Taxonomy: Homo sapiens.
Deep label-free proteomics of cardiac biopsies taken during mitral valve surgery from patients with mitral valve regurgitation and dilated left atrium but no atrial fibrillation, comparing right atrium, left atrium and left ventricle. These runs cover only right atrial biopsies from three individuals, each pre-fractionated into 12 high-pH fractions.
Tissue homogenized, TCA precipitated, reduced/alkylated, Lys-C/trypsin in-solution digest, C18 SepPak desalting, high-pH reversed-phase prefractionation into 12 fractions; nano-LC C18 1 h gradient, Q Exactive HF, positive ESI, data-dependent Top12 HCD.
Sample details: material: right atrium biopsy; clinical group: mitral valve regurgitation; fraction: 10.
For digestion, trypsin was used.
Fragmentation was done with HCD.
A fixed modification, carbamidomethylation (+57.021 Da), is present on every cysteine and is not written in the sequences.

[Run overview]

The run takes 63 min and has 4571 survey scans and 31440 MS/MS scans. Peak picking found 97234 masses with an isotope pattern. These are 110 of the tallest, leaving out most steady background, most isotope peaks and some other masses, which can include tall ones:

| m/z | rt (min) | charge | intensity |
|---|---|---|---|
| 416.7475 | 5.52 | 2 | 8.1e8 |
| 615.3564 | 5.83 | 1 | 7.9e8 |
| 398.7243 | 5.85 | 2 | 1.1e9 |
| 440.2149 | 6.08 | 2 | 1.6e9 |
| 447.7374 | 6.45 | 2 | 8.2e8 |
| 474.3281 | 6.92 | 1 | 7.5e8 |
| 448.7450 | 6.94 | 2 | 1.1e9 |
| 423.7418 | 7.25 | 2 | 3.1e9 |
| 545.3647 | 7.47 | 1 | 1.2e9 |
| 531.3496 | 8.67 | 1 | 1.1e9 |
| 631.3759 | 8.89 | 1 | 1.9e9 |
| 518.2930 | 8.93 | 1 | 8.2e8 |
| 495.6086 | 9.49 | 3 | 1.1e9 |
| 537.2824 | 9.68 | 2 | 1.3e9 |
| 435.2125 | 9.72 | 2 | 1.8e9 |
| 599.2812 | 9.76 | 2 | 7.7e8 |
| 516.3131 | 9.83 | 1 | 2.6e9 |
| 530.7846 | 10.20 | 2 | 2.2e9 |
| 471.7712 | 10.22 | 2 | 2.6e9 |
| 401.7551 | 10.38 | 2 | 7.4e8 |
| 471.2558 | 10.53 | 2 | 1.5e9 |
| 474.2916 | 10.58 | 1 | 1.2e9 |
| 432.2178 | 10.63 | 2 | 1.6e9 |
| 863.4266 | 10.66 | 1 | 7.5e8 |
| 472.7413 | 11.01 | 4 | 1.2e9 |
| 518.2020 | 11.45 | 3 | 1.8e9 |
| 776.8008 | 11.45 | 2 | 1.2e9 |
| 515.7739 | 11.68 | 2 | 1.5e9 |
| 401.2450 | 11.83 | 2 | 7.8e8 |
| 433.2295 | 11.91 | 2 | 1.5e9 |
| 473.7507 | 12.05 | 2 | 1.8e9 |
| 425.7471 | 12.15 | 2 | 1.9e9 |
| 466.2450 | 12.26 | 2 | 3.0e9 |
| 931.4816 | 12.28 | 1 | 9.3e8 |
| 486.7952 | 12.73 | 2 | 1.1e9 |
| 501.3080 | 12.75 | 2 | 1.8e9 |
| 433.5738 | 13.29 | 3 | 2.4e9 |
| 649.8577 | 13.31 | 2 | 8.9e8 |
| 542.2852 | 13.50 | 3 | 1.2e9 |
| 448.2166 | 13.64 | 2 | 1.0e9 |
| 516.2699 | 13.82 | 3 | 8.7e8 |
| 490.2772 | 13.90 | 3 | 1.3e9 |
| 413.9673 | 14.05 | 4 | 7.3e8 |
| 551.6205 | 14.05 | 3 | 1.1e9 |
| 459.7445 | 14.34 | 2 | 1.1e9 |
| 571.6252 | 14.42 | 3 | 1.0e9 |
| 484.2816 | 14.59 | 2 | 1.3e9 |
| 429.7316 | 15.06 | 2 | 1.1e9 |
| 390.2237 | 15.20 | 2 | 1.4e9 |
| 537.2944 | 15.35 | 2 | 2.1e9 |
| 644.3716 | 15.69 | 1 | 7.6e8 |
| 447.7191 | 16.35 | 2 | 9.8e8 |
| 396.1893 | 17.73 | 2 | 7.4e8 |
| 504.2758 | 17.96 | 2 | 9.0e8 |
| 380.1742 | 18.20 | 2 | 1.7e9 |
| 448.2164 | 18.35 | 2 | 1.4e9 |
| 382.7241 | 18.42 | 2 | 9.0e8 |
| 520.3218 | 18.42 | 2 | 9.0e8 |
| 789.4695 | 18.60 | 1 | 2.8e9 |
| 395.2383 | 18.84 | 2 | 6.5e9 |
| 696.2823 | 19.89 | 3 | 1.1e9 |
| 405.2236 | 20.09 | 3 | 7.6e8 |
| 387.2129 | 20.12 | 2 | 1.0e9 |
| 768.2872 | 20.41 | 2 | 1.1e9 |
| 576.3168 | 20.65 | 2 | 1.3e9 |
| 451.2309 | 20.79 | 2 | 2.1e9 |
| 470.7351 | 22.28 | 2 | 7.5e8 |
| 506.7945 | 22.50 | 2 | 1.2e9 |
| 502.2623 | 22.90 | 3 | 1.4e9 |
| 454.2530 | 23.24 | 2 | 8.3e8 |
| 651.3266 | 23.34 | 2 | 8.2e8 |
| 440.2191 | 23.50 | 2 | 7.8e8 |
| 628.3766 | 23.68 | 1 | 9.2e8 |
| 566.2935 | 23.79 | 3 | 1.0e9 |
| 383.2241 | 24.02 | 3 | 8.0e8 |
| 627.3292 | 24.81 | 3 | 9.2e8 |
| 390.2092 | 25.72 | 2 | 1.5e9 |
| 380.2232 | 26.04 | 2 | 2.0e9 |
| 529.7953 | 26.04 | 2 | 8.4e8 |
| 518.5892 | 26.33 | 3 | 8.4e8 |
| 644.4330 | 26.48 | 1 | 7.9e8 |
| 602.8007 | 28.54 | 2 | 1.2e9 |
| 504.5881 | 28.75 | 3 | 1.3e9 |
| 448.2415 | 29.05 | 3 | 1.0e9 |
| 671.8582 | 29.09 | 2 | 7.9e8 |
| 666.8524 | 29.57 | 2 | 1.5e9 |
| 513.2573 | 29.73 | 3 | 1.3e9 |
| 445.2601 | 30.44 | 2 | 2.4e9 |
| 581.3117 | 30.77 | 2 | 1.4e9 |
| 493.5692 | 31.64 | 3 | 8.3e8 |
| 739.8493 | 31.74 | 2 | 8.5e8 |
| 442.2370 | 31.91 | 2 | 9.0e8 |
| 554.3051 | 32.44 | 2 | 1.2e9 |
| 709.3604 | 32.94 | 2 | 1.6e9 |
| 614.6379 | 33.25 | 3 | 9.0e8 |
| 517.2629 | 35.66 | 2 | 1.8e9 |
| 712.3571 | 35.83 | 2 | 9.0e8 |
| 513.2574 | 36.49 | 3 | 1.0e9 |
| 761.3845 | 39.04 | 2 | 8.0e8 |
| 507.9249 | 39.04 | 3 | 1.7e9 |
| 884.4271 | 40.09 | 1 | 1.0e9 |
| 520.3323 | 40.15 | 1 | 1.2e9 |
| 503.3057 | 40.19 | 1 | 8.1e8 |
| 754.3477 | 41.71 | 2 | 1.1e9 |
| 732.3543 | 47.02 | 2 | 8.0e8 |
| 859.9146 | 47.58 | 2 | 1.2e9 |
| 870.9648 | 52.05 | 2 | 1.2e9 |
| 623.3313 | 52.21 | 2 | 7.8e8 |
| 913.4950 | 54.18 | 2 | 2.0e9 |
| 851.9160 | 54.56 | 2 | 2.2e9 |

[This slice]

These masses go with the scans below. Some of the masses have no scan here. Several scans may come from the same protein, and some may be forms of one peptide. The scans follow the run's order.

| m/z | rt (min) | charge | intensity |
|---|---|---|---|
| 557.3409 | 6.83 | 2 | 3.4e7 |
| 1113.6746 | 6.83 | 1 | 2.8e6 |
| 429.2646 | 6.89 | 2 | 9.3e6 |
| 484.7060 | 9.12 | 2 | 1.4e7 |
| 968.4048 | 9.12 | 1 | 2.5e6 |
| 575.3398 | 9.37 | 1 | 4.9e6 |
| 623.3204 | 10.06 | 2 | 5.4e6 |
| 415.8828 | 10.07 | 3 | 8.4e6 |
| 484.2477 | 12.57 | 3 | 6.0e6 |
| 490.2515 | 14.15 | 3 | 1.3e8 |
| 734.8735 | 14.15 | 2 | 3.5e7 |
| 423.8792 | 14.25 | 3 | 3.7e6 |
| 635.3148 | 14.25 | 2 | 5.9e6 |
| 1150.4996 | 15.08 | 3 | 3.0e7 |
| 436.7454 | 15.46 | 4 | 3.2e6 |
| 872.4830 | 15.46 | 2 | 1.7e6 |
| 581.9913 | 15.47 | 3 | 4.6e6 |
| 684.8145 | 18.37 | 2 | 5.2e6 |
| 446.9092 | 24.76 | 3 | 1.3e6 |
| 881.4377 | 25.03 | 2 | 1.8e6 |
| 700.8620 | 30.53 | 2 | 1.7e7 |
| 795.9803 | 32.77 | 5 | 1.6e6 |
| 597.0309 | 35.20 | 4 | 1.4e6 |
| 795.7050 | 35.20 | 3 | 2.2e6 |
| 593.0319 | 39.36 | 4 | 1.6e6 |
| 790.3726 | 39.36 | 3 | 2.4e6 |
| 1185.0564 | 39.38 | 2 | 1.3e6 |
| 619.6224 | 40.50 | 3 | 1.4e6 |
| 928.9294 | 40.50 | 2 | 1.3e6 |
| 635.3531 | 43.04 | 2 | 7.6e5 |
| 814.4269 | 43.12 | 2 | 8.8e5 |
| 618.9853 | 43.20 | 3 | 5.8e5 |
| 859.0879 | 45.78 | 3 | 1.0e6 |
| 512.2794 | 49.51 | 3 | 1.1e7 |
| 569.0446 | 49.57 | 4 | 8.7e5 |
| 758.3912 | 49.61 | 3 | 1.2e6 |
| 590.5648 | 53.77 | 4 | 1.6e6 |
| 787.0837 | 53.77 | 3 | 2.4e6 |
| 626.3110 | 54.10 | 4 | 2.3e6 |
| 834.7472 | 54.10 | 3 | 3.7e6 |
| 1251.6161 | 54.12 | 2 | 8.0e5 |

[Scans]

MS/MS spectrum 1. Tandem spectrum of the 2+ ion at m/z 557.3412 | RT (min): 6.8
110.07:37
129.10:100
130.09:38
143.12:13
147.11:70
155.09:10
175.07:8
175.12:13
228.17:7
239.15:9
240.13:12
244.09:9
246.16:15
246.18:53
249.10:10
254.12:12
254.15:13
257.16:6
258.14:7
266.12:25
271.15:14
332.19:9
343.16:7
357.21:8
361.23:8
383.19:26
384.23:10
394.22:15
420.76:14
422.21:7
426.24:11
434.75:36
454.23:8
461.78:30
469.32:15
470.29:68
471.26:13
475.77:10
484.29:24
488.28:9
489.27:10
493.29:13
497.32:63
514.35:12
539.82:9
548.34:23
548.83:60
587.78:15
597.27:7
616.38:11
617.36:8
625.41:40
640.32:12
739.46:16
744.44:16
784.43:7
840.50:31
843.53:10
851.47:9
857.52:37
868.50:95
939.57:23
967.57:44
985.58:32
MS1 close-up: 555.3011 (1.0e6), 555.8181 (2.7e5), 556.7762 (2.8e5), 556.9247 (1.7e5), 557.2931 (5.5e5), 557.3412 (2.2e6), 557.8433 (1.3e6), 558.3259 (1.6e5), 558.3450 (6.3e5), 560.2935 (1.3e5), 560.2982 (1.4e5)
Matches:
* NRIIKNEVK: confident
Ion assignments: y1 +K at 147.11; y2 +V at 246.18; y4 +NE at 489.27; y5 +K at 617.36; y7 +II at 843.53; b2 +NR at 271.15; b3 +I at 384.23; b4 +I at 497.32; b5 +K at 625.41; b6 +N at 739.46; b7 +E at 868.50; b7 2+ at 434.75; b8 +V at 967.57; b8 2+ at 484.29; y1-H2O at 129.10; y1-NH3 at 130.09; y2-H2O at 228.17; y3-H2O at 357.21; y4-H2O at 471.26; b2-NH3 at 254.12; b6-H2O 2+ at 361.23; b7-NH3 at 851.47; b7-NH3 2+ at 426.24; b8-NH3 2+ at 475.77; a4 at 469.32; a7 at 840.50; a8 at 939.57; precursor-H2O 2+ at 548.34; precursor-NH3 2+ at 548.83; internal NE at 244.09; internal NEV at 343.16

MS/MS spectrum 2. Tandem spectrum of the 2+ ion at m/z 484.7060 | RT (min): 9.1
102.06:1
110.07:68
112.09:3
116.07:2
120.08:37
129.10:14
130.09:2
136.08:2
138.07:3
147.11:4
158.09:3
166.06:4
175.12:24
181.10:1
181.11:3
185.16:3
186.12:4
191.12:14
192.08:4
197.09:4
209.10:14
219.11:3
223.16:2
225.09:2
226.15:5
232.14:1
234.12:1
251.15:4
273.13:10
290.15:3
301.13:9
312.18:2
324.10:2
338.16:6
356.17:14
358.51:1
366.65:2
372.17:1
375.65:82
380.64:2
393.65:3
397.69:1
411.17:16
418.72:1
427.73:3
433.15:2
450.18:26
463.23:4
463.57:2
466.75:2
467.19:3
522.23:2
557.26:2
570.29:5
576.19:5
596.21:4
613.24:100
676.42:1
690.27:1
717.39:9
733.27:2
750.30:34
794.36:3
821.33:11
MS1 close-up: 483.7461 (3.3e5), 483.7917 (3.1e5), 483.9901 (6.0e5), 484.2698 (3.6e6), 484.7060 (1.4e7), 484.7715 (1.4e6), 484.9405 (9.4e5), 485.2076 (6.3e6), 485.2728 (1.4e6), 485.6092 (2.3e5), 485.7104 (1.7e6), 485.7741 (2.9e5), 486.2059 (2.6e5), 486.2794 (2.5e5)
Matches:
* FAHYCDR: confident
Ion assignments: y1 +R at 175.12; y2 +D at 290.15; y3 +C at 450.18; y4 +Y at 613.24; y5 +H at 750.30; y5 2+ at 375.65; y6 +A at 821.33; y6 2+ at 411.17; b2 +FA at 219.11; b3 +H at 356.17; y1-NH3 at 158.09; y3-NH3 at 433.15; y4-NH3 at 596.21; y5-NH3 at 733.27; y5-H2O 2+ at 366.65; b3-H2O at 338.16; a2 at 191.12; internal AH-CO at 181.11; internal AH at 209.10; internal HY-CO at 273.13; internal HY at 301.13; internal YC at 324.10; internal AHY at 372.17; internal HYCD at 576.19; Imm-H at 110.07; Imm-R-NH3 at 112.09; Imm-F at 120.08; Imm-Y at 136.08

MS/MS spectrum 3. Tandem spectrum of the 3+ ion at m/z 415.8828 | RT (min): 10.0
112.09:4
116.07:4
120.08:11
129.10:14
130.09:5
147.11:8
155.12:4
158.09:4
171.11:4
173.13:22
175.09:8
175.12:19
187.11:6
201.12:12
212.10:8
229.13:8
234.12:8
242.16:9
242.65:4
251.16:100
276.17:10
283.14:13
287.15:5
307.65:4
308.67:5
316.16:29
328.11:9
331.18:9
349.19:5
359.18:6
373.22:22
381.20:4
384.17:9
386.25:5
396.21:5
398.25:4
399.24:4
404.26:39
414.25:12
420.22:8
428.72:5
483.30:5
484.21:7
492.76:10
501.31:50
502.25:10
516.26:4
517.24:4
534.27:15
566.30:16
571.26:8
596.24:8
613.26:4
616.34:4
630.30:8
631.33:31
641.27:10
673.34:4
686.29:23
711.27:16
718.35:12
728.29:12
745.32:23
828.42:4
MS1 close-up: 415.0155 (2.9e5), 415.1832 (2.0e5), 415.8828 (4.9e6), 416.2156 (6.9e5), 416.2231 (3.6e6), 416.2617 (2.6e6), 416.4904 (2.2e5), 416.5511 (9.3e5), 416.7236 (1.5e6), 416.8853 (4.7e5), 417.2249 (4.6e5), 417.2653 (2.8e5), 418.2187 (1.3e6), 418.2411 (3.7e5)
Matches:
* NFRPDDPTRK: confident
Ion assignments: y1 +K at 147.11; y3 +TR at 404.26; y4 +P at 501.31; y4 2+ at 251.16; y5 +D at 616.34; y5 2+ at 308.67; y7 +PD at 828.42; y8 2+ +R at 492.76; y9 2+ +F at 566.30; b5 at 630.30; b6 +D at 745.32; y1-H2O at 129.10; y1-NH3 at 130.09; y3-H2O at 386.25; y4-H2O at 483.30; y4-H2O 2+ at 242.16; y4-NH3 2+ at 242.65; b6-NH3 at 728.29; a2 at 234.12; internal PDD at 328.11; internal RPDD at 484.21; internal FRPD at 516.26; Imm-R-NH3 at 112.09; Imm-F at 120.08

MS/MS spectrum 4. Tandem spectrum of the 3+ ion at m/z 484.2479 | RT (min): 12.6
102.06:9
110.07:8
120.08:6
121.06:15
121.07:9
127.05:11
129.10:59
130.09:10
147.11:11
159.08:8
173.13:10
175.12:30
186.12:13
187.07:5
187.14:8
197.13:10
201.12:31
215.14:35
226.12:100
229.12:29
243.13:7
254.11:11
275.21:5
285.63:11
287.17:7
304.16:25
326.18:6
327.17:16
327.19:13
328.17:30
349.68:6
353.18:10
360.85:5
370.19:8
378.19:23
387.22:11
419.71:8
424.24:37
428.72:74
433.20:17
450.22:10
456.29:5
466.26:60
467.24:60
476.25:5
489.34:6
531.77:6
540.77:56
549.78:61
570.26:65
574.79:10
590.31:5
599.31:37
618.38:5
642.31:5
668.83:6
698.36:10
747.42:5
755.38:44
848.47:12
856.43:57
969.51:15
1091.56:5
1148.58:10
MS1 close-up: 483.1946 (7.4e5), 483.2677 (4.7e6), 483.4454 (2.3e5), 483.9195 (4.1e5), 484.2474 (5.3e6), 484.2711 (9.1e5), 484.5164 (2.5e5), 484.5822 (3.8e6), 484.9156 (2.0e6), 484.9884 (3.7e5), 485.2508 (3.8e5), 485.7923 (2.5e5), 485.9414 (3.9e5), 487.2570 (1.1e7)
Matches:
* D[Dehydrated]GVVEITGKHEER: probable
Ion assignments: y1 +R at 175.12; y2 +E at 304.16; y3 +E at 433.20; y4 +H at 570.26; y4 2+ at 285.63; y5 +K at 698.36; y5 2+ at 349.68; y6 +G at 755.38; y6 2+ at 378.19; y7 +T at 856.43; y7 2+ at 428.72; y8 +I at 969.51; y9 2+ +E at 549.78; y10 2+ +V at 599.31; b3 +D[Dehydrated]GV at 254.11; b4 +V at 353.18; y7-H2O 2+ at 419.71; y8-H2O 2+ at 476.25; y9-H2O 2+ at 540.77; y10-H2O 2+ at 590.31; a2 at 127.05; a3 at 226.12; internal TG at 159.08; internal GK at 186.12; internal IT-CO at 187.14; internal IT-H2O at 197.13; internal VE-CO at 201.12; internal IT at 215.14; internal VE at 229.12; internal EI at 243.13; internal TGK at 287.17; Imm-E at 102.06; Imm-H at 110.07

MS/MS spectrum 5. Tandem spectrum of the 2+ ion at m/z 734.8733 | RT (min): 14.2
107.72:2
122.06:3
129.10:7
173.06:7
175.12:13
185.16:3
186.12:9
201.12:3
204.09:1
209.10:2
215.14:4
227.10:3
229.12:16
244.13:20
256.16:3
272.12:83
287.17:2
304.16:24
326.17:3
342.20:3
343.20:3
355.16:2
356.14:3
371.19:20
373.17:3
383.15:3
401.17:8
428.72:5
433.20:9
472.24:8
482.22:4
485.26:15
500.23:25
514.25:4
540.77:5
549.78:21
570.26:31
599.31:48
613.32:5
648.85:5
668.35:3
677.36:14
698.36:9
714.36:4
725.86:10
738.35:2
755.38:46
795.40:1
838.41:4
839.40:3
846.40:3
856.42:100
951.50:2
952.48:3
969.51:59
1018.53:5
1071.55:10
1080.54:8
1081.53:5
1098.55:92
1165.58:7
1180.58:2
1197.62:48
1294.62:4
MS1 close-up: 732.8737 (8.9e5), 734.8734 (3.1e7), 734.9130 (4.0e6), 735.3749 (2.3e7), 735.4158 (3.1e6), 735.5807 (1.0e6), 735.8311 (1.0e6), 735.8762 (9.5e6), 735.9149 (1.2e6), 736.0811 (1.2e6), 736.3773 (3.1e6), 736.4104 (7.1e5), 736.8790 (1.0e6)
Against scan 4, the neutral mass is about 18.01 Da heavier. The peaks in common include that scan's y4, y5, y6, y7, y7 2+, y8, y9 2+ and y10 2+. Moved by the same mass: scan 4's b3 to 272.12, b4 to 371.19.
Matches:
* DGVVEITGKHEER: confident
Ion assignments: y1 +R at 175.12; y2 +E at 304.16; y3 +E at 433.20; y4 +H at 570.26; y5 +K at 698.36; y6 +G at 755.38; y7 +T at 856.42; y7 2+ at 428.72; y8 +I at 969.51; y8 2+ at 485.26; y9 +E at 1098.55; y9 2+ at 549.78; y10 +V at 1197.62; y10 2+ at 599.31; y11 2+ +V at 648.85; y12 2+ +G at 677.36; b2 +DG at 173.06; b3 +V at 272.12; b4 +V at 371.19; b5 +E at 500.23; b6 +I at 613.32; b7 +T at 714.36; b11 at 1165.58; b12 +E at 1294.62; y6-NH3 at 738.35; y7-H2O at 838.41; y7-NH3 at 839.40; y8-H2O at 951.50; y8-NH3 at 952.48; y9-H2O at 1080.54; y9-NH3 at 1081.53; y9-H2O 2+ at 540.77; y10-NH3 at 1180.58; y12-H2O 2+ at 668.35; b5-H2O at 482.22; b10-H2O at 1018.53; a3 at 244.13; a4 at 343.20; a5 at 472.24; precursor-H2O 2+ at 725.86; internal GK at 186.12; internal VE-CO at 201.12; internal IT at 215.14; internal VE at 229.12; internal GVV at 256.16; internal TGK at 287.17; internal VEI at 342.20

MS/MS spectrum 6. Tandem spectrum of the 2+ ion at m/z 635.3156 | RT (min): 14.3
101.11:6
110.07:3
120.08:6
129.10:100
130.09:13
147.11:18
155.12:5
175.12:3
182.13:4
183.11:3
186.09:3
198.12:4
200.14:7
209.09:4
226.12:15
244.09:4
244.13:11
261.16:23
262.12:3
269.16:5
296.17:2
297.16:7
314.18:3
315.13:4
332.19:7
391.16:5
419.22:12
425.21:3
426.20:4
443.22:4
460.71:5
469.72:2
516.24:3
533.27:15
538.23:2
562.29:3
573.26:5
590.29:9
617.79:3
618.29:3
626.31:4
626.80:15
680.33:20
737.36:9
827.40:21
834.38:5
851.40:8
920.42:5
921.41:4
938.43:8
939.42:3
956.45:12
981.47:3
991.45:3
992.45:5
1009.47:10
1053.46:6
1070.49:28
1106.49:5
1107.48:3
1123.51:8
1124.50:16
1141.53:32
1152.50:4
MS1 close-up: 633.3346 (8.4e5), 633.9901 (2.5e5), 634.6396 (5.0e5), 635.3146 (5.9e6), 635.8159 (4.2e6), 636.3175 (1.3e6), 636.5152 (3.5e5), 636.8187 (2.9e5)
Matches:
* KANEFFNSANK: confident
Ion assignments: y1 +K at 147.11; y2 +N at 261.16; y3 +A at 332.19; y4 +S at 419.22; y5 +N at 533.27; y6 +F at 680.33; y7 +F at 827.40; y8 +E at 956.45; y9 +N at 1070.49; y10 +A at 1141.53; b2 +KA at 200.14; b3 +N at 314.18; b4 +E at 443.22; b5 +F at 590.29; b6 +F at 737.36; b7 +N at 851.40; b8 +S at 938.43; b8 2+ at 469.72; b9 +A at 1009.47; b10 +N at 1123.51; y1-H2O at 129.10; y1-NH3 at 130.09; y2-NH3 at 244.13; y5-NH3 at 516.24; y8-NH3 at 939.42; y9-NH3 at 1053.46; y10-NH3 at 1124.50; b2-H2O at 182.13; b2-NH3 at 183.11; b3-H2O at 296.17; b3-NH3 at 297.16; b4-H2O at 425.21; b5-NH3 at 573.26; b7-NH3 at 834.38; b8-H2O at 920.42; b8-NH3 at 921.41; b8-H2O 2+ at 460.71; b9-H2O at 991.45; b9-NH3 at 992.45; b10-NH3 at 1106.49; a1 at 101.11; a5 at 562.29; a9 at 981.47; precursor-H2O 2+ at 626.31; precursor-NH3 2+ at 626.80; internal AN at 186.09; internal NE at 244.09; internal FN at 262.12; internal ANE at 315.13; internal NEF at 391.16; internal NEFF at 538.23; Imm-F at 120.08

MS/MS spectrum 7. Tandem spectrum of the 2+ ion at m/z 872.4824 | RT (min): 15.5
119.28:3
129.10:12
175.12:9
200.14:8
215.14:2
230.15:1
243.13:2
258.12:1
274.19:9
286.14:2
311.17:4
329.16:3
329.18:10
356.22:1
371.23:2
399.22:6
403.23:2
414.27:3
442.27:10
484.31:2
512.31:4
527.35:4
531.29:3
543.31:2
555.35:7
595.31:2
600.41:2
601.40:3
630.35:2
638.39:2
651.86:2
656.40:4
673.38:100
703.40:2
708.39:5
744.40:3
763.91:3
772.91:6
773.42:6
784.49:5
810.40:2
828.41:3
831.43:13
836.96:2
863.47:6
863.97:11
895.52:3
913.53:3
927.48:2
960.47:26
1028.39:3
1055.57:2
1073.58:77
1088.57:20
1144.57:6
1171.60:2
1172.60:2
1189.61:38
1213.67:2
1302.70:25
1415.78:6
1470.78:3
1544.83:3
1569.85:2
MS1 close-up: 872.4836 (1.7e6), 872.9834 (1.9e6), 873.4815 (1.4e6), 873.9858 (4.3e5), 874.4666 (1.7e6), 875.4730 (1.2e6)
Matches:
* AKEILTKESNVQEVR: confident
Ion assignments: y1 +R at 175.12; y2 +V at 274.19; y3 +E at 403.23; y4 +Q at 531.29; y5 +V at 630.35; y6 +N at 744.40; y7 +S at 831.43; y8 +E at 960.47; y9 +K at 1088.57; y10 +T at 1189.61; y10 2+ at 595.31; y11 +L at 1302.70; y11 2+ at 651.86; y12 +I at 1415.78; y12 2+ at 708.39; y13 +E at 1544.83; y13 2+ at 772.91; y14 2+ +K at 836.96; b2 +AK at 200.14; b3 +E at 329.18; b4 +I at 442.27; b5 +L at 555.35; b6 +T at 656.40; b7 +K at 784.49; b8 +E at 913.53; b11 +SNV at 1213.67; b13 +QE at 1470.78; b14 +V at 1569.85; y10-H2O at 1171.60; y10-NH3 at 1172.60; y13-H2O 2+ at 763.91; b3-H2O at 311.17; b6-H2O at 638.39; b8-H2O at 895.52; a4 at 414.27; a5 at 527.35; precursor-H2O 2+ at 863.47; precursor-NH3 2+ at 863.97; internal LT at 215.14; internal TK at 230.15; internal EI at 243.13; internal EIL at 356.22; internal KEI at 371.23; internal KEIL at 484.31; y13 2+ M+1 at 773.42

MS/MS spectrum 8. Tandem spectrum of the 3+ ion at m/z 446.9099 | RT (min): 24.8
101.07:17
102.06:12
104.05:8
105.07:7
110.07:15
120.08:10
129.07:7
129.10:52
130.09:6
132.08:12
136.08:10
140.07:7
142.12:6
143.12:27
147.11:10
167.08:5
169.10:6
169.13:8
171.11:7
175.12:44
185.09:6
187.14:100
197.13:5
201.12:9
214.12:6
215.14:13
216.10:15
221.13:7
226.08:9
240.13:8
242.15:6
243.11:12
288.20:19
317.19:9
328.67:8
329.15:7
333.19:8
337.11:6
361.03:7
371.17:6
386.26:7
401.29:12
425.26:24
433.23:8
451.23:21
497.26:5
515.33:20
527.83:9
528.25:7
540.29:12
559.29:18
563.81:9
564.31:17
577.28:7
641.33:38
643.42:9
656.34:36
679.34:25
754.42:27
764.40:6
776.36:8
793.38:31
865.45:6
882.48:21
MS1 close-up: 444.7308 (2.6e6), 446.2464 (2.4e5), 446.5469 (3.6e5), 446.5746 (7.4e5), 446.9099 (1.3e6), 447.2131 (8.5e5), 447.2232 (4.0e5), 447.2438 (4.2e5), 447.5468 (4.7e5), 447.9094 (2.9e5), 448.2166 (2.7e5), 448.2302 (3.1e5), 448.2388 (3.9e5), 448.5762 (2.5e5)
Matches:
* TLNQQLTN[Deamidated]HIR: confident
Ion assignments: y1 +R at 175.12; y2 +I at 288.20; y3 +H at 425.26; y4 +N[Deamidated] at 540.29; y5 +T at 641.33; y6 +L at 754.42; y7 +Q at 882.48; b2 +TL at 215.14; y7-NH3 at 865.45; y7-NH3 2+ at 433.23; y8-NH3 2+ at 497.26; b2-H2O at 197.13; a2 at 187.14; internal NQQ at 371.17; Imm-Q at 101.07; Imm-H at 110.07

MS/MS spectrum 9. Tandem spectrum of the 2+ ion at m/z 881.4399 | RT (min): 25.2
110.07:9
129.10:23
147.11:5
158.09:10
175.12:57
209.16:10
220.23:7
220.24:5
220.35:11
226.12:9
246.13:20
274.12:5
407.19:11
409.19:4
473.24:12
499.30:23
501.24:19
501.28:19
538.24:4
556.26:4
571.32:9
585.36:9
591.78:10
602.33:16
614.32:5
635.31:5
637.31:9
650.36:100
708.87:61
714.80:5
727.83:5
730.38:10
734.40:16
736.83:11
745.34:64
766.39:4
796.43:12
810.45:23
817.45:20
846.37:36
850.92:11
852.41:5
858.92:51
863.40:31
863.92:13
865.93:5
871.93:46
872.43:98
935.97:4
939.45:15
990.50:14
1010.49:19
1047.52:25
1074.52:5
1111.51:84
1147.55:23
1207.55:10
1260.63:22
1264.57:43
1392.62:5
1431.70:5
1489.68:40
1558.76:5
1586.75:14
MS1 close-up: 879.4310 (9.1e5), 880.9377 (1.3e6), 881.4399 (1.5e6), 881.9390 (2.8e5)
Matches:
* TQDRLHASSDAFSGLR with an M+1 precursor: confident
Ion assignments: y1 +R at 175.12; y6 at 650.36; y8 +SD at 852.41; y9 +S at 939.45; y10 +A at 1010.49; y11 +H at 1147.55; y12 +L at 1260.63; y13 2+ +R at 708.87; y14 2+ +D at 766.39; b4 at 501.24; b5 +L at 614.32; b10 at 1111.51; b10 2+ at 556.26; b11 2+ +A at 591.78; b15 at 1586.75; y1-NH3 at 158.09; a4 at 473.24; a15 at 1558.76; precursor-H2O 2+ at 871.93; precursor-NH3 2+ at 872.43; Imm-H at 110.07

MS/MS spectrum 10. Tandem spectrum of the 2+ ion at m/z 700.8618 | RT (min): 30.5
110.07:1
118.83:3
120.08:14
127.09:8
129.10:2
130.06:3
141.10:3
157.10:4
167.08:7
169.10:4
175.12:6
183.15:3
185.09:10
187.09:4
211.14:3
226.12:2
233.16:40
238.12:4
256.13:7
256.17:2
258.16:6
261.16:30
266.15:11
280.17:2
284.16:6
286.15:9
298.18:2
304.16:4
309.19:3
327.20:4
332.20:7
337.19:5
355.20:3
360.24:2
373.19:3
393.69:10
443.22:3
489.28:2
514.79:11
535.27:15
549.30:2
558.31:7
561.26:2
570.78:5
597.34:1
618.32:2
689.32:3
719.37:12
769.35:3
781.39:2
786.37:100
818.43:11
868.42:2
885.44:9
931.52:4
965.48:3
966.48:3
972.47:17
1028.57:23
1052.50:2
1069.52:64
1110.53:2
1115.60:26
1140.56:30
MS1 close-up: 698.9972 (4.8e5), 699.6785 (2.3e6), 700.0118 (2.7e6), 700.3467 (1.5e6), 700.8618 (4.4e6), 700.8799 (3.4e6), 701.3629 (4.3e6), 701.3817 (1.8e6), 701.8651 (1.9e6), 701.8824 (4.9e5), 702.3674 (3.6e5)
Matches:
* FIAPSVPQQEER: confident
Ion assignments: y1 +R at 175.12; y2 +E at 304.16; y4 +QE at 561.26; y5 +Q at 689.32; y6 +P at 786.37; y6 2+ at 393.69; y7 +V at 885.44; y7 2+ at 443.22; y8 +S at 972.47; y9 +P at 1069.52; y9 2+ at 535.27; y10 +A at 1140.56; y10 2+ at 570.78; b2 +FI at 261.16; b3 +A at 332.20; y6-NH3 at 769.35; y9-NH3 at 1052.50; y11-H2O 2+ at 618.32; b6-H2O at 597.34; a2 at 233.16; internal AP-CO at 141.10; internal PS-CO at 157.10; internal PS-H2O at 167.08; internal AP at 169.10; internal PS at 185.09; internal PQ at 226.12; internal APS-H2O at 238.12; internal APS at 256.13; internal PSV-H2O at 266.15; internal PSV at 284.16; internal APSV at 355.20; Imm-F at 120.08

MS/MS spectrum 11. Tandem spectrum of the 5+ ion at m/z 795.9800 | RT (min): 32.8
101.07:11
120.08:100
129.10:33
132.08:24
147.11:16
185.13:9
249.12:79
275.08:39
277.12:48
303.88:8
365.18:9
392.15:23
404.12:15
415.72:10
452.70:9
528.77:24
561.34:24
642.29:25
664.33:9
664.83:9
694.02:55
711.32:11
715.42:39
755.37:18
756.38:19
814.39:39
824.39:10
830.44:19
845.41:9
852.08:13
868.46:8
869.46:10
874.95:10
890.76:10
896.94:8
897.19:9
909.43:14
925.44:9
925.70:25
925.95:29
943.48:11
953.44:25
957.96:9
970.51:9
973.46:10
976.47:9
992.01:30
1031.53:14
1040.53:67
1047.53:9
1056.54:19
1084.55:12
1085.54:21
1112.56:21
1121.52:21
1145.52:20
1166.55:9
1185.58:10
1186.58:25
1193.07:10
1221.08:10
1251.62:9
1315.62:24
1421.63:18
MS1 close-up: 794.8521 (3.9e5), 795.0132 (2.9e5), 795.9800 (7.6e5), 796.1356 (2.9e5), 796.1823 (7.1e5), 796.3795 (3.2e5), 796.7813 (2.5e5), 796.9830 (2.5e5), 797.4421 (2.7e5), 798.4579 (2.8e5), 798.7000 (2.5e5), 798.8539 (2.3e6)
Matches:
* FEDYLREPAQGDLGCGSPPHRPPAPSSPEGPDTGQKK with an M+1 precursor: confident
Ion assignments: y1 +K at 147.11; y5 at 561.34; y8 +GPD at 830.44; y8 2+ at 415.72; y10 +PE at 1056.54; y10 2+ at 528.77; y13 2+ +PSS at 664.33; y17 2+ at 874.95; y18 2+ +H at 943.48; y19 2+ +P at 992.01; y20 2+ +P at 1040.53; y20 3+ at 694.02; y22 2+ +GS at 1112.56; y24 2+ +GC at 1221.08; y24 3+ at 814.39; y25 3+ +L at 852.08; y27 3+ +GD at 909.43; b2 +FE at 277.12; b3 +D at 392.15; b6 +YLR at 824.39; b7 +E at 953.44; b9 +PA at 1121.52; b12 +QGD at 1421.63; b12 2+ at 711.32; y1-H2O at 129.10; y7-NH3 at 756.38; y20-H2O 2+ at 1031.53; b24-H2O 2+ at 1315.62; a2 at 249.12; a7 at 925.44; internal GCG at 275.08; Imm-Q at 101.07; Imm-F at 120.08; y13 2+ M+1 at 664.83

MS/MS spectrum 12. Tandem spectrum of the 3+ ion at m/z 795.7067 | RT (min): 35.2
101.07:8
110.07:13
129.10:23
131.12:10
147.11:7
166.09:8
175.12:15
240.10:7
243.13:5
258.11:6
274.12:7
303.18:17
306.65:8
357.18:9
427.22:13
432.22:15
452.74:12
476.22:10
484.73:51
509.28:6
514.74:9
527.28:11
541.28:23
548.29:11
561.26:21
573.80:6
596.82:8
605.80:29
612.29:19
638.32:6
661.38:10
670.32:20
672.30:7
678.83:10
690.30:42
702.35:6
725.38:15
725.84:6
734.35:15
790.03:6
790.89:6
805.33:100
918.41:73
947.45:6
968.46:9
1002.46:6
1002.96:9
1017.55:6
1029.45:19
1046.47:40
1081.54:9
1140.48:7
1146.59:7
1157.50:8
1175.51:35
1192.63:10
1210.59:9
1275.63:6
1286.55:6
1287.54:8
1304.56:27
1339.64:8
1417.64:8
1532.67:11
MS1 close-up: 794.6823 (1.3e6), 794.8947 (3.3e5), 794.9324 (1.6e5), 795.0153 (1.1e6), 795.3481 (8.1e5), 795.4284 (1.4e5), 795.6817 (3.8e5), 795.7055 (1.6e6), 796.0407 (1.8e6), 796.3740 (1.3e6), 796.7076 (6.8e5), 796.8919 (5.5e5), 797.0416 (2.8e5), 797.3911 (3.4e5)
Matches:
* KM[Oxidation]QAHIQDLEEQLDEEEGAR: confident
Ion assignments: y1 +R at 175.12; y3 +GA at 303.18; y4 +E at 432.22; y5 +E at 561.26; y6 +E at 690.30; y7 +D at 805.33; y8 +L at 918.41; y9 +Q at 1046.47; y10 +E at 1175.51; y11 +E at 1304.56; y12 +L at 1417.64; y13 +D at 1532.67; b5 at 612.29; b5 2+ at 306.65; b6 +I at 725.38; b7 2+ +Q at 427.22; b8 +D at 968.46; b8 2+ at 484.73; b9 +L at 1081.54; b9 2+ at 541.28; b10 +E at 1210.59; b10 2+ at 605.80; b11 +E at 1339.64; b11 2+ at 670.32; b12 2+ +Q at 734.35; b13 2+ +L at 790.89; y6-H2O at 672.30; y9-NH3 at 1029.45; y9-H2O 2+ at 514.74; y10-H2O at 1157.50; y11-H2O at 1286.55; y11-NH3 at 1287.54; b5-CH4SO at 548.29; b6-CH4SO at 661.38; b8-NH3 2+ at 476.22; b9-CH4SO at 1017.55; b10-CH4SO at 1146.59; b11-CH4SO at 1275.63; b12-NH3 2+ at 725.84; precursor-NH3 3+ at 790.03; internal EQ-H2O at 240.10; internal LE at 243.13; internal EQ at 258.11; internal IQD at 357.18; Imm-Q at 101.07; Imm-H at 110.07

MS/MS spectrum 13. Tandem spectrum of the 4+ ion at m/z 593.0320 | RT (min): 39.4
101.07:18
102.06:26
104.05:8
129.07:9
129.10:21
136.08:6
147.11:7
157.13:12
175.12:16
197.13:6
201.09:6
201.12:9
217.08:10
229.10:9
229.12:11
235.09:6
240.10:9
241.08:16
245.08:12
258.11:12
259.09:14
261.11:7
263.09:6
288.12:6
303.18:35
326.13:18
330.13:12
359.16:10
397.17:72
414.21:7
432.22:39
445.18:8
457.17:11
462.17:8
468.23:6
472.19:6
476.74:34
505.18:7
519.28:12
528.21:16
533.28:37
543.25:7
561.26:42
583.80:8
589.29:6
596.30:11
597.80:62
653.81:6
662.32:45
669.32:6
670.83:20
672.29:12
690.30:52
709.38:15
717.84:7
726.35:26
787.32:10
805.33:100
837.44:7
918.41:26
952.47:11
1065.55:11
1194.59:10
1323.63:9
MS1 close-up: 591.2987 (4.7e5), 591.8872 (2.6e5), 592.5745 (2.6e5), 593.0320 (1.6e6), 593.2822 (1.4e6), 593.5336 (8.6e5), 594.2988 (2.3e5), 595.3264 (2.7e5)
Compared with scan 12, this peptide measures about 16.00 Da lighter. The peaks in common include scan 12's y1, y3, y4, y5, y6, y7 and y8. Moved by the same mass, divided by the ion's charge: that scan's b5 to 596.30, b6 to 709.38, b8 to 952.47, b8 2+ to 476.74, b9 to 1065.55.
Matches:
* KMQAHIQDLEEQLDEEEGAR: confident
Ion assignments: y1 +R at 175.12; y3 +GA at 303.18; y4 +E at 432.22; y5 +E at 561.26; y6 +E at 690.30; y7 +D at 805.33; y8 +L at 918.41; b5 at 596.30; b6 +I at 709.38; b7 +Q at 837.44; b8 +D at 952.47; b8 2+ at 476.74; b9 +L at 1065.55; b9 2+ at 533.28; b10 +E at 1194.59; b10 2+ at 597.80; b11 +E at 1323.63; b11 2+ at 662.32; b12 2+ +Q at 726.35; y4-H2O at 414.21; y5-H2O at 543.25; y6-H2O at 672.29; y7-H2O at 787.32; b8-NH3 2+ at 468.23; b10-NH3 2+ at 589.29; b11-NH3 2+ at 653.81; b12-NH3 2+ at 717.84; internal GA at 129.07; internal DL-CO at 201.12; internal DE-CO at 217.08; internal DL at 229.12; internal EQ-H2O at 240.10; internal EE-H2O at 241.08; internal DE at 245.08; internal EQ at 258.11; internal EE at 259.09; Imm-Q at 101.07; Imm-E at 102.06; Imm-M at 104.05

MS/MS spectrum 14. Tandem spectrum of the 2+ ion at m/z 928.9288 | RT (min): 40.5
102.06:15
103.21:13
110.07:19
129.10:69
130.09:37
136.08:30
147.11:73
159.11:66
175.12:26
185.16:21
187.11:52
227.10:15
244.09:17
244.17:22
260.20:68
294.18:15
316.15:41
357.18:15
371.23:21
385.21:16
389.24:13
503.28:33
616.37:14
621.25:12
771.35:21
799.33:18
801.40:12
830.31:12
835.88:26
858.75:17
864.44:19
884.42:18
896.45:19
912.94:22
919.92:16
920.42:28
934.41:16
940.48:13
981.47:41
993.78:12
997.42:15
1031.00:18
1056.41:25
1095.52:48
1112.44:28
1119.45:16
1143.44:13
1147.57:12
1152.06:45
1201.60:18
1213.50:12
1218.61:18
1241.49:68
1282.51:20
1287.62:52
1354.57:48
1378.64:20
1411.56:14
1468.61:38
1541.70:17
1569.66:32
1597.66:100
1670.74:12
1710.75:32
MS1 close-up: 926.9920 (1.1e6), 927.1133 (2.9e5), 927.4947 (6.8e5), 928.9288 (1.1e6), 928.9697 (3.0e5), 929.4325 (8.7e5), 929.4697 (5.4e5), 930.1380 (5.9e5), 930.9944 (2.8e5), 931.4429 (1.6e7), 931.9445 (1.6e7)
Matches:
* SVEYCAMRDEINELK: confident
Ion assignments: y1 +K at 147.11; y2 +L at 260.20; y3 +E at 389.24; y4 +N at 503.28; y5 +I at 616.37; y9 at 1147.57; y10 +A at 1218.61; y11 +C at 1378.64; y12 +Y at 1541.70; y12 2+ at 771.35; y13 +E at 1670.74; y13 2+ at 835.88; b2 +SV at 187.11; b3 +E at 316.15; b8 at 997.42; b9 +D at 1112.44; b10 +E at 1241.49; b10 2+ at 621.25; b11 +I at 1354.57; b12 +N at 1468.61; b13 +E at 1597.66; b13 2+ at 799.33; b14 +L at 1710.75; y1-H2O at 129.10; y1-NH3 at 130.09; y3-H2O at 371.23; y10-NH3 at 1201.60; a2 at 159.11; a13 at 1569.66; precursor-H2O 2+ at 919.92; precursor-NH3 2+ at 920.42; internal NE at 244.09; internal EIN at 357.18; Imm-E at 102.06; Imm-Y at 136.08

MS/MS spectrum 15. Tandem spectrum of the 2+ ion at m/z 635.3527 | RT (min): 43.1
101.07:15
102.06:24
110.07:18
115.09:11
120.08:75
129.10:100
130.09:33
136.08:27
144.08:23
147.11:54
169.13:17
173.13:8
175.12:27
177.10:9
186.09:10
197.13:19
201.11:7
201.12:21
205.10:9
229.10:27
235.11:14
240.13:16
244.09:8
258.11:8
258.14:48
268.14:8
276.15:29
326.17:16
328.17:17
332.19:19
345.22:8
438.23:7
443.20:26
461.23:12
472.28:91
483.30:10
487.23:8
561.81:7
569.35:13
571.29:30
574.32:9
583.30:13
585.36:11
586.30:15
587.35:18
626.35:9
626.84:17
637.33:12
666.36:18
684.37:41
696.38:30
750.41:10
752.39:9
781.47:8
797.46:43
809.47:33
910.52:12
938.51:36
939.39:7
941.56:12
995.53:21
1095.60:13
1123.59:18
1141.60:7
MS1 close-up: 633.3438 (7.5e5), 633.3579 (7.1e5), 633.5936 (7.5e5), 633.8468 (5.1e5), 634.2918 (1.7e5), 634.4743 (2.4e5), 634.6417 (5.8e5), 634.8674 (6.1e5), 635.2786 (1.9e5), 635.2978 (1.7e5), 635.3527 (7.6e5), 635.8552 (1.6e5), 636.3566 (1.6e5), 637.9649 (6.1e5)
Matches:
* [Gln->pyro-Glu]-QRAIMLLEGQK: confident
Ion assignments: y1 +K at 147.11; y3 +GQ at 332.19; y4 +E at 461.23; y5 +L at 574.32; b2 +[Gln->pyro-Glu]-QR at 268.14; b5 +AIM at 583.30; b6 +L at 696.38; b7 +L at 809.47; b8 +E at 938.51; b9 +G at 995.53; b10 +Q at 1123.59; y1-H2O at 129.10; y1-NH3 at 130.09; y2-NH3 at 258.14; a7 at 781.47; a8 at 910.52; a10 at 1095.60; precursor-H2O 2+ at 626.35; precursor-NH3 2+ at 626.84; Imm-Q at 101.07; Imm-E at 102.06

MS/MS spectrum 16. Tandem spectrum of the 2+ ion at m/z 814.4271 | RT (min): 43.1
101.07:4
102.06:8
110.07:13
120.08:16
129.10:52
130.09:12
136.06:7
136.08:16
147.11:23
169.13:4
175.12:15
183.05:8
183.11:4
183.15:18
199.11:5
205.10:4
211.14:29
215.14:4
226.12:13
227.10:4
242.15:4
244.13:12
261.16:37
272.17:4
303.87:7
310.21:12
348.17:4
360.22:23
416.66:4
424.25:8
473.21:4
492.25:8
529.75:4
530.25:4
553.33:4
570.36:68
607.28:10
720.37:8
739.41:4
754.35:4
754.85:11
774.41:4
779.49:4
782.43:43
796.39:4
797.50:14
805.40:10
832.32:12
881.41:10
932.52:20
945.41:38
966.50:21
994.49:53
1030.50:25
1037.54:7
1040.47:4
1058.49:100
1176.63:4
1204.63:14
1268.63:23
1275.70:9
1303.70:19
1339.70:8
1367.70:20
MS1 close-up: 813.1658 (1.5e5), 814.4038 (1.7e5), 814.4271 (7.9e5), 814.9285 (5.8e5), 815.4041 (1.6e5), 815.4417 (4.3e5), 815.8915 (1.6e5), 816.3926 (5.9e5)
Matches:
* [Acetyl]-GNRGM[Oxidation]EELIPLVNK: probable
Ion assignments: y1 +K at 147.11; y2 +N at 261.16; y3 +V at 360.22; y5 +PL at 570.36; b7 at 832.32; b7 2+ at 416.66; b8 +L at 945.41; b8 2+ at 473.21; b9 +I at 1058.49; b9 2+ at 529.75; b11 +PL at 1268.63; b12 +V at 1367.70; y1-H2O at 129.10; y1-NH3 at 130.09; y2-NH3 at 244.13; y5-NH3 at 553.33; b8-CH4SO at 881.41; b9-CH4SO at 994.49; b9-H2O at 1040.47; b11-CH4SO at 1204.63; b12-CH4SO at 1303.70; a9 at 1030.50; a12 at 1339.70; precursor-CH4SO 2+ at 782.43; internal IP-CO at 183.15; internal IP at 211.14; internal PLV at 310.21; internal PLVN at 424.25; Imm-E at 102.06; b9 2+ M+1 at 530.25

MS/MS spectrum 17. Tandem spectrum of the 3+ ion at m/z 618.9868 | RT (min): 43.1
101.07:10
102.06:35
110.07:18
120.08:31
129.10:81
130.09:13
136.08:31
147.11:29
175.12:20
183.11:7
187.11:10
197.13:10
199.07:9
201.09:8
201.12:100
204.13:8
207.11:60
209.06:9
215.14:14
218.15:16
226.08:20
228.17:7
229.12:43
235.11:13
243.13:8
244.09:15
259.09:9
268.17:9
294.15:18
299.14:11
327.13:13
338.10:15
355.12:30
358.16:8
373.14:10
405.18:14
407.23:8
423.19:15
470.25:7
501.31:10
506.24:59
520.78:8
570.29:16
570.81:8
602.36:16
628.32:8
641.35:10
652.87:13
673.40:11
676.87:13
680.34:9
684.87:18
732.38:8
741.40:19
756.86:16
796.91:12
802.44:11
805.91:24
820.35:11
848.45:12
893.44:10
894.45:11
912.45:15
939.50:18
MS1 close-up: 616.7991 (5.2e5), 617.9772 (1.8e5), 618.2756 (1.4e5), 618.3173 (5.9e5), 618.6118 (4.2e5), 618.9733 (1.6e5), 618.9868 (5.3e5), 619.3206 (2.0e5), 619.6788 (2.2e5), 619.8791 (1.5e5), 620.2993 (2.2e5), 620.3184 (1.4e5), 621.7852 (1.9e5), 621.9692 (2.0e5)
Matches:
* ENEILDVKNEVYLM[Oxidation]K with an M+2 precursor: confident
Ion assignments: y1 +K at 147.11; y2 +M[Oxidation] at 294.15; y3 +L at 407.23; y4 +Y at 570.29; y7 +NEV at 912.45; y8 2+ +K at 520.78; b2 +EN at 244.09; b3 +E at 373.14; y1-H2O at 129.10; y1-NH3 at 130.09; y7-CH4SO at 848.45; b2-H2O at 226.08; b3-H2O at 355.12; a1 at 102.06; Imm-Y at 136.08

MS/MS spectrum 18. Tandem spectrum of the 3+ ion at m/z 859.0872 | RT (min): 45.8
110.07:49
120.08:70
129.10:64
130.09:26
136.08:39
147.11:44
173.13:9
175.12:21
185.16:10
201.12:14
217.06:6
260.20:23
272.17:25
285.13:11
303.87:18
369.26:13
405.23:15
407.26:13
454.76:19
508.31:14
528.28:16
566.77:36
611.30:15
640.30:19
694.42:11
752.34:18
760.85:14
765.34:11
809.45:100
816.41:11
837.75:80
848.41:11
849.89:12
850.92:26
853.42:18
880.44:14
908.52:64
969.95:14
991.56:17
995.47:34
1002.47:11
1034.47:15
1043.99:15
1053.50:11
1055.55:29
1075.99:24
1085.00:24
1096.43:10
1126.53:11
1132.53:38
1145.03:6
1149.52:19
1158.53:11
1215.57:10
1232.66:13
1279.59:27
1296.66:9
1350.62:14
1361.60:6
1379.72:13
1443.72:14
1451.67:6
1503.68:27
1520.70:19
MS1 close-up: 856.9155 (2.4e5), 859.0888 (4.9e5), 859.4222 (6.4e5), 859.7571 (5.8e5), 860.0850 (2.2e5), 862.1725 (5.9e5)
Matches: unknown

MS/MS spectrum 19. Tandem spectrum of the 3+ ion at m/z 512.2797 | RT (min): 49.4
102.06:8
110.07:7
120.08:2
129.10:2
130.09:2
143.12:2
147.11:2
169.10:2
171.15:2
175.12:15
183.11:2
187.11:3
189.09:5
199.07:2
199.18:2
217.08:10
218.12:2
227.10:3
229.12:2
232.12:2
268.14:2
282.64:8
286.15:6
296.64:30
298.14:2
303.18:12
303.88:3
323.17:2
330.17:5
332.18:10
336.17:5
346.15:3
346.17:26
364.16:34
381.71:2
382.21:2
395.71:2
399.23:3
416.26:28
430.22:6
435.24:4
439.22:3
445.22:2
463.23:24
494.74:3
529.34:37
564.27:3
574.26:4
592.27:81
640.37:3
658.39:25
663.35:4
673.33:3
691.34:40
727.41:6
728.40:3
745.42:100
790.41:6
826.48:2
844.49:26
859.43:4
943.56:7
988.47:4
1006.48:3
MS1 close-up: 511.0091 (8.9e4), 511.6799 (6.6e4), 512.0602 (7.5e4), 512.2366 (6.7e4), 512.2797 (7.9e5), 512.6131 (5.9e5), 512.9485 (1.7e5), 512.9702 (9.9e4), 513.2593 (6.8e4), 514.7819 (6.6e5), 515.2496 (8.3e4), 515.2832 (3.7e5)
Matches: unknown

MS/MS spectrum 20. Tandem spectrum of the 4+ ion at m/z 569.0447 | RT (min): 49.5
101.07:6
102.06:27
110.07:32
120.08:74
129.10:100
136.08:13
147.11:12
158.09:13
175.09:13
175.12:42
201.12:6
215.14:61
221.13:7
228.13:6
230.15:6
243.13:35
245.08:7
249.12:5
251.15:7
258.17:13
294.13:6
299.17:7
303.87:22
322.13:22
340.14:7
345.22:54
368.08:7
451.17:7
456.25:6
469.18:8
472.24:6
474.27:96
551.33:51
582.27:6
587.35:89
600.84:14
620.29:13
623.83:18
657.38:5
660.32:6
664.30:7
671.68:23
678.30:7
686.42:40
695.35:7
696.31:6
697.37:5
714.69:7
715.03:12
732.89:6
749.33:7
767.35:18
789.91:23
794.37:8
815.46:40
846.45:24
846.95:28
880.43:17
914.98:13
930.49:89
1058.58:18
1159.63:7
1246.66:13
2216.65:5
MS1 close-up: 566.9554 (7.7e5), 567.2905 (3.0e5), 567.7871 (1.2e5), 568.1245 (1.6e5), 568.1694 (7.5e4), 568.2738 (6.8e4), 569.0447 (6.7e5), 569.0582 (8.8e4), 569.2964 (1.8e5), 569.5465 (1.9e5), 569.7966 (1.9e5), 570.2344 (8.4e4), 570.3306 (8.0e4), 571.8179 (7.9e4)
Matches:
* IEW[Oxidation]HLNAFSTKDEVIEAVR: probable
Ion assignments: y1 +R at 175.12; y3 +AV at 345.22; y4 +E at 474.27; y5 +I at 587.35; y6 +V at 686.42; y7 +E at 815.46; y8 +D at 930.49; y9 +K at 1058.58; y10 +T at 1159.63; y11 +S at 1246.66; y11 2+ at 623.83; y12 2+ +F at 697.37; y13 2+ +A at 732.89; y14 2+ +N at 789.91; y15 2+ +L at 846.45; y16 2+ +H at 914.98; b2 +IE at 243.13; b4 +W[Oxidation]H at 582.27; b5 +L at 695.35; b7 +NA at 880.43; b13 2+ at 794.37; y1-NH3 at 158.09; y4-H2O at 456.25; a2 at 215.14; internal LN at 228.13; internal TK at 230.15; internal DE at 245.08; internal HL at 251.15; internal LNA at 299.17; internal W[Oxidation]H at 340.14; internal EW[Oxidation]H-H2O at 451.17; internal EW[Oxidation]H at 469.18; internal KDEV at 472.24; Imm-E at 102.06; Imm-H at 110.07; Imm-F at 120.08; y15 2+ M+1 at 846.95

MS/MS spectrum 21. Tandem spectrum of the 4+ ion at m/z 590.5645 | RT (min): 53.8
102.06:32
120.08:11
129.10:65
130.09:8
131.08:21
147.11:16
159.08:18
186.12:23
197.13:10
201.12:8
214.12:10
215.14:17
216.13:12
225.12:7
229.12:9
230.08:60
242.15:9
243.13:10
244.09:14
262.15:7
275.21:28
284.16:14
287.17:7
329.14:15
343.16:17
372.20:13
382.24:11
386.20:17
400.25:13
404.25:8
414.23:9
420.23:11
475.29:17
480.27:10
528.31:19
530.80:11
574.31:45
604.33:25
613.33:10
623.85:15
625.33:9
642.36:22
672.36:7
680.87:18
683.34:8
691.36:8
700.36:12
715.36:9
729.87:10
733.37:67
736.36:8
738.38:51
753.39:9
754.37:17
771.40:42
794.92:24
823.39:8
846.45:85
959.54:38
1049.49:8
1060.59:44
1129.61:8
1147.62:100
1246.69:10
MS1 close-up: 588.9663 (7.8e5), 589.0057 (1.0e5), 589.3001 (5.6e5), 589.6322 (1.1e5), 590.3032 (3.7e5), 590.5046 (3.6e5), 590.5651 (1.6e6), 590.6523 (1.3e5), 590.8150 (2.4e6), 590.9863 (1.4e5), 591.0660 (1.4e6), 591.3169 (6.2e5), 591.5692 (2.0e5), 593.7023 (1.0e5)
Matches:
* ASKLQNELDNVSTLLEEAEKK: confident
Ion assignments: y1 +K at 147.11; y2 +K at 275.21; y3 +E at 404.25; y4 +A at 475.29; y5 +E at 604.33; y6 +E at 733.37; y7 +L at 846.45; y8 +L at 959.54; y8 2+ at 480.27; y9 +T at 1060.59; y9 2+ at 530.80; y10 +S at 1147.62; y10 2+ at 574.31; y11 +V at 1246.69; y11 2+ at 623.85; y12 2+ +N at 680.87; y13 2+ +D at 738.38; y14 2+ +L at 794.92; b2 +AS at 159.08; b3 +K at 287.17; b4 +L at 400.25; b5 +Q at 528.31; b6 +N at 642.36; b7 +E at 771.40; b7 2+ at 386.20; y1-H2O at 129.10; y1-NH3 at 130.09; y6-H2O at 715.36; y10-H2O at 1129.61; y13-NH3 2+ at 729.87; b4-H2O at 382.24; b6-NH3 at 625.33; b7-H2O at 753.39; b7-NH3 at 754.37; a2 at 131.08; internal NV-CO at 186.12; internal TL-H2O at 197.13; internal LD-CO at 201.12; internal NV at 214.12; internal TL at 215.14; internal SK at 216.13; internal EL-H2O at 225.12; internal LD at 229.12; internal DN at 230.08; internal LQ at 242.15; internal EL at 243.13; internal NE at 244.09; internal DNV at 329.14; internal LDN at 343.16; Imm-E at 102.06

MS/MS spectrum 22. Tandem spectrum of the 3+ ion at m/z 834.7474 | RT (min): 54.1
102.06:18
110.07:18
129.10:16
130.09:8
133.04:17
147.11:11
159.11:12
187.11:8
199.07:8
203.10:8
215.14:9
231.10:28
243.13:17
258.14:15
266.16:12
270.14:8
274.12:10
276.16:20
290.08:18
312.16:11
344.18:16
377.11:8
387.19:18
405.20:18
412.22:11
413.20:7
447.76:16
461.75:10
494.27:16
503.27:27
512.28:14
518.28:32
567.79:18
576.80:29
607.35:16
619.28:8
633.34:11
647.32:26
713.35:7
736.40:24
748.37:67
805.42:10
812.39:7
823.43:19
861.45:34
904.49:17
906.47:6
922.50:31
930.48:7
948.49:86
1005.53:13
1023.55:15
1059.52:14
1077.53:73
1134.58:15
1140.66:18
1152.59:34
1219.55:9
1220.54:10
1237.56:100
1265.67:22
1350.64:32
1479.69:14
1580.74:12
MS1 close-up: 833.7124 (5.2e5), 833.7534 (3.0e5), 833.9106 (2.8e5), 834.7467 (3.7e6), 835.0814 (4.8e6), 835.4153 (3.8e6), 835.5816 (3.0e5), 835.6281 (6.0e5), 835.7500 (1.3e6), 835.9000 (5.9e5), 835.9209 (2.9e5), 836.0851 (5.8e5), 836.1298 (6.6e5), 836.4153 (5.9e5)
Matches:
* HKEVLESVTELCESLTELEEK: confident
Ion assignments: y1 +K at 147.11; y2 +E at 276.16; y3 +E at 405.20; y3 2+ at 203.10; y4 +L at 518.28; y5 +E at 647.32; y6 +T at 748.37; y7 +L at 861.45; y8 +S at 948.49; y9 +E at 1077.53; y10 +C at 1237.56; y10 2+ at 619.28; y11 +L at 1350.64; y12 +E at 1479.69; y13 +T at 1580.74; b2 +HK at 266.16; b4 +EV at 494.27; b5 +L at 607.35; b6 +E at 736.40; b7 +S at 823.43; b7 2+ at 412.22; b8 +V at 922.50; b8 2+ at 461.75; b9 +T at 1023.55; b9 2+ at 512.28; b10 +E at 1152.59; b10 2+ at 576.80; b11 +L at 1265.67; b11 2+ at 633.34; b12 2+ +C at 713.35; y1-H2O at 129.10; y1-NH3 at 130.09; y2-H2O at 258.14; y3-H2O at 387.19; y8-H2O at 930.48; y9-H2O at 1059.52; y10-H2O at 1219.55; y10-NH3 at 1220.54; b7-H2O at 805.42; b8-H2O at 904.49; b9-H2O at 1005.53; b9-H2O 2+ at 503.27; b10-H2O at 1134.58; b10-H2O 2+ at 567.79; b14-H2O 2+ at 812.39; internal SV-CO at 159.11; internal SV at 187.11; internal LT at 215.14; internal TE at 231.10; internal LE at 243.13; internal LC at 274.12; internal CE at 290.08; internal TEL at 344.18; internal CES at 377.11; Imm-E at 102.06; Imm-H at 110.07; Imm-C(cam) at 133.04

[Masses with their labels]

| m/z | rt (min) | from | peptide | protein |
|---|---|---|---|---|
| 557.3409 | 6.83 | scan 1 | NRIIKNEVK | RPL14 |
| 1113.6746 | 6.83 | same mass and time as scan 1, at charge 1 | NRIIKNEVK | RPL14 |
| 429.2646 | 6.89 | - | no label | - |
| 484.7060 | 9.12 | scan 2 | FAHYCDR | SMYD1 |
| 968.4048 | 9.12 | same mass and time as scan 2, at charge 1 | FAHYCDR | SMYD1 |
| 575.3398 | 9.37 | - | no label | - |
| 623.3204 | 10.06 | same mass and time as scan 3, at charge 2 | NFRPDDPTRK | DNM2 |
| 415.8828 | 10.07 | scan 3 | NFRPDDPTRK | DNM2 |
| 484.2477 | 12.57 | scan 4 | D[Dehydrated]GVVEITGKHEER | HSPB1 |
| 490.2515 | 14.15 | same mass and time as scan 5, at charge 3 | DGVVEITGKHEER | HSPB1 |
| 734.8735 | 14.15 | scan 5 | DGVVEITGKHEER | HSPB1 |
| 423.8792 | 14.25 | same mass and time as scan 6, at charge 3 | KANEFFNSANK | CCDC141 |
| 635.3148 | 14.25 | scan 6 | KANEFFNSANK | CCDC141 |
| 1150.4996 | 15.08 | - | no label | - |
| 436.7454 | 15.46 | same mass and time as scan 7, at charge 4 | AKEILTKESNVQEVR | PPP2CA (or a close relative) |
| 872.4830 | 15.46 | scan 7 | AKEILTKESNVQEVR | PPP2CA (or a close relative) |
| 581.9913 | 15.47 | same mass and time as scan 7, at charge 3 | AKEILTKESNVQEVR | PPP2CA (or a close relative) |
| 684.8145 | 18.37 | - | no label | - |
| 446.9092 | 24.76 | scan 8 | TLNQQLTN[Deamidated]HIR | DNM2 |
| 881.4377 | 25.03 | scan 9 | TQDRLHASSDAFSGLR with an M+1 precursor | CCDC141 |
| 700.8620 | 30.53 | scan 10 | FIAPSVPQQEER | CCDC141 |
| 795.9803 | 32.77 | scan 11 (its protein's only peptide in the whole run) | FEDYLREPAQGDLGCGSPPHRPPAPSSPEGPDTGQKK with an M+1 precursor | OXR1 (rests on one peptide) |
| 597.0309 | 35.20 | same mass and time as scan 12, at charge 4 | KM[Oxidation]QAHIQDLEEQLDEEEGAR | MYH10 |
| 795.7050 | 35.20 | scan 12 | KM[Oxidation]QAHIQDLEEQLDEEEGAR | MYH10 |
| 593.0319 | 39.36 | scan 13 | KMQAHIQDLEEQLDEEEGAR | MYH10 |
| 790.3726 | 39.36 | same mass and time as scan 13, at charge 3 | KMQAHIQDLEEQLDEEEGAR | MYH10 |
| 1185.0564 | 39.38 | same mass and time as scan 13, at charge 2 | KMQAHIQDLEEQLDEEEGAR | MYH10 |
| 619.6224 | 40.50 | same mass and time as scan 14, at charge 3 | SVEYCAMRDEINELK | CCDC141 |
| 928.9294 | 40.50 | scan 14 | SVEYCAMRDEINELK | CCDC141 |
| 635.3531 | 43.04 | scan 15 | [Gln->pyro-Glu]-QRAIMLLEGQK | SDR39U1 |
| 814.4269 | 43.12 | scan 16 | [Acetyl]-GNRGM[Oxidation]EELIPLVNK | DNM2 |
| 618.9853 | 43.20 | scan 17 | ENEILDVKNEVYLM[Oxidation]K with an M+2 precursor | CCDC141 |
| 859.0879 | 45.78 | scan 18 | no label | - |
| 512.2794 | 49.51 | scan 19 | no label | - |
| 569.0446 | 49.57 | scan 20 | IEW[Oxidation]HLNAFSTKDEVIEAVR | COL14A1 |
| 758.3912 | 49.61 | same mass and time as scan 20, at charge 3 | IEW[Oxidation]HLNAFSTKDEVIEAVR | COL14A1 |
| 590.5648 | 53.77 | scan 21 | ASKLQNELDNVSTLLEEAEKK | MYH10 |
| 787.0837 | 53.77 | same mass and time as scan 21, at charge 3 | ASKLQNELDNVSTLLEEAEKK | MYH10 |
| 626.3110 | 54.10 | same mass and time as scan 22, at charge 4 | HKEVLESVTELCESLTELEEK | CCDC141 |
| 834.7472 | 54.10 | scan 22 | HKEVLESVTELCESLTELEEK | CCDC141 |
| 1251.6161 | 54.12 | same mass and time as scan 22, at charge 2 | HKEVLESVTELCESLTELEEK | CCDC141 |

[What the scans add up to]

- Scans 3, 8 and 16: 3 peptides of Dynamin-2 (DNM2, P50570). These scans cover residues 2-15, 280-290 and 316-325 of its 870 residues.
- Scans 6, 9, 10, 14, 17 and 22: 6 peptides of Coiled-coil domain-containing protein 141 (CCDC141, Q6ZP82). These scans cover residues 354-364, 636-650, 896-910, 1058-1069, 1097-1117 and 1358-1373 of its 1530 residues.
- Scans 12, 13 and 21: 2 peptides of Myosin-10 (MYH10, P35580). These scans cover residues 947-966 and 1282-1302 of its 1976 residues.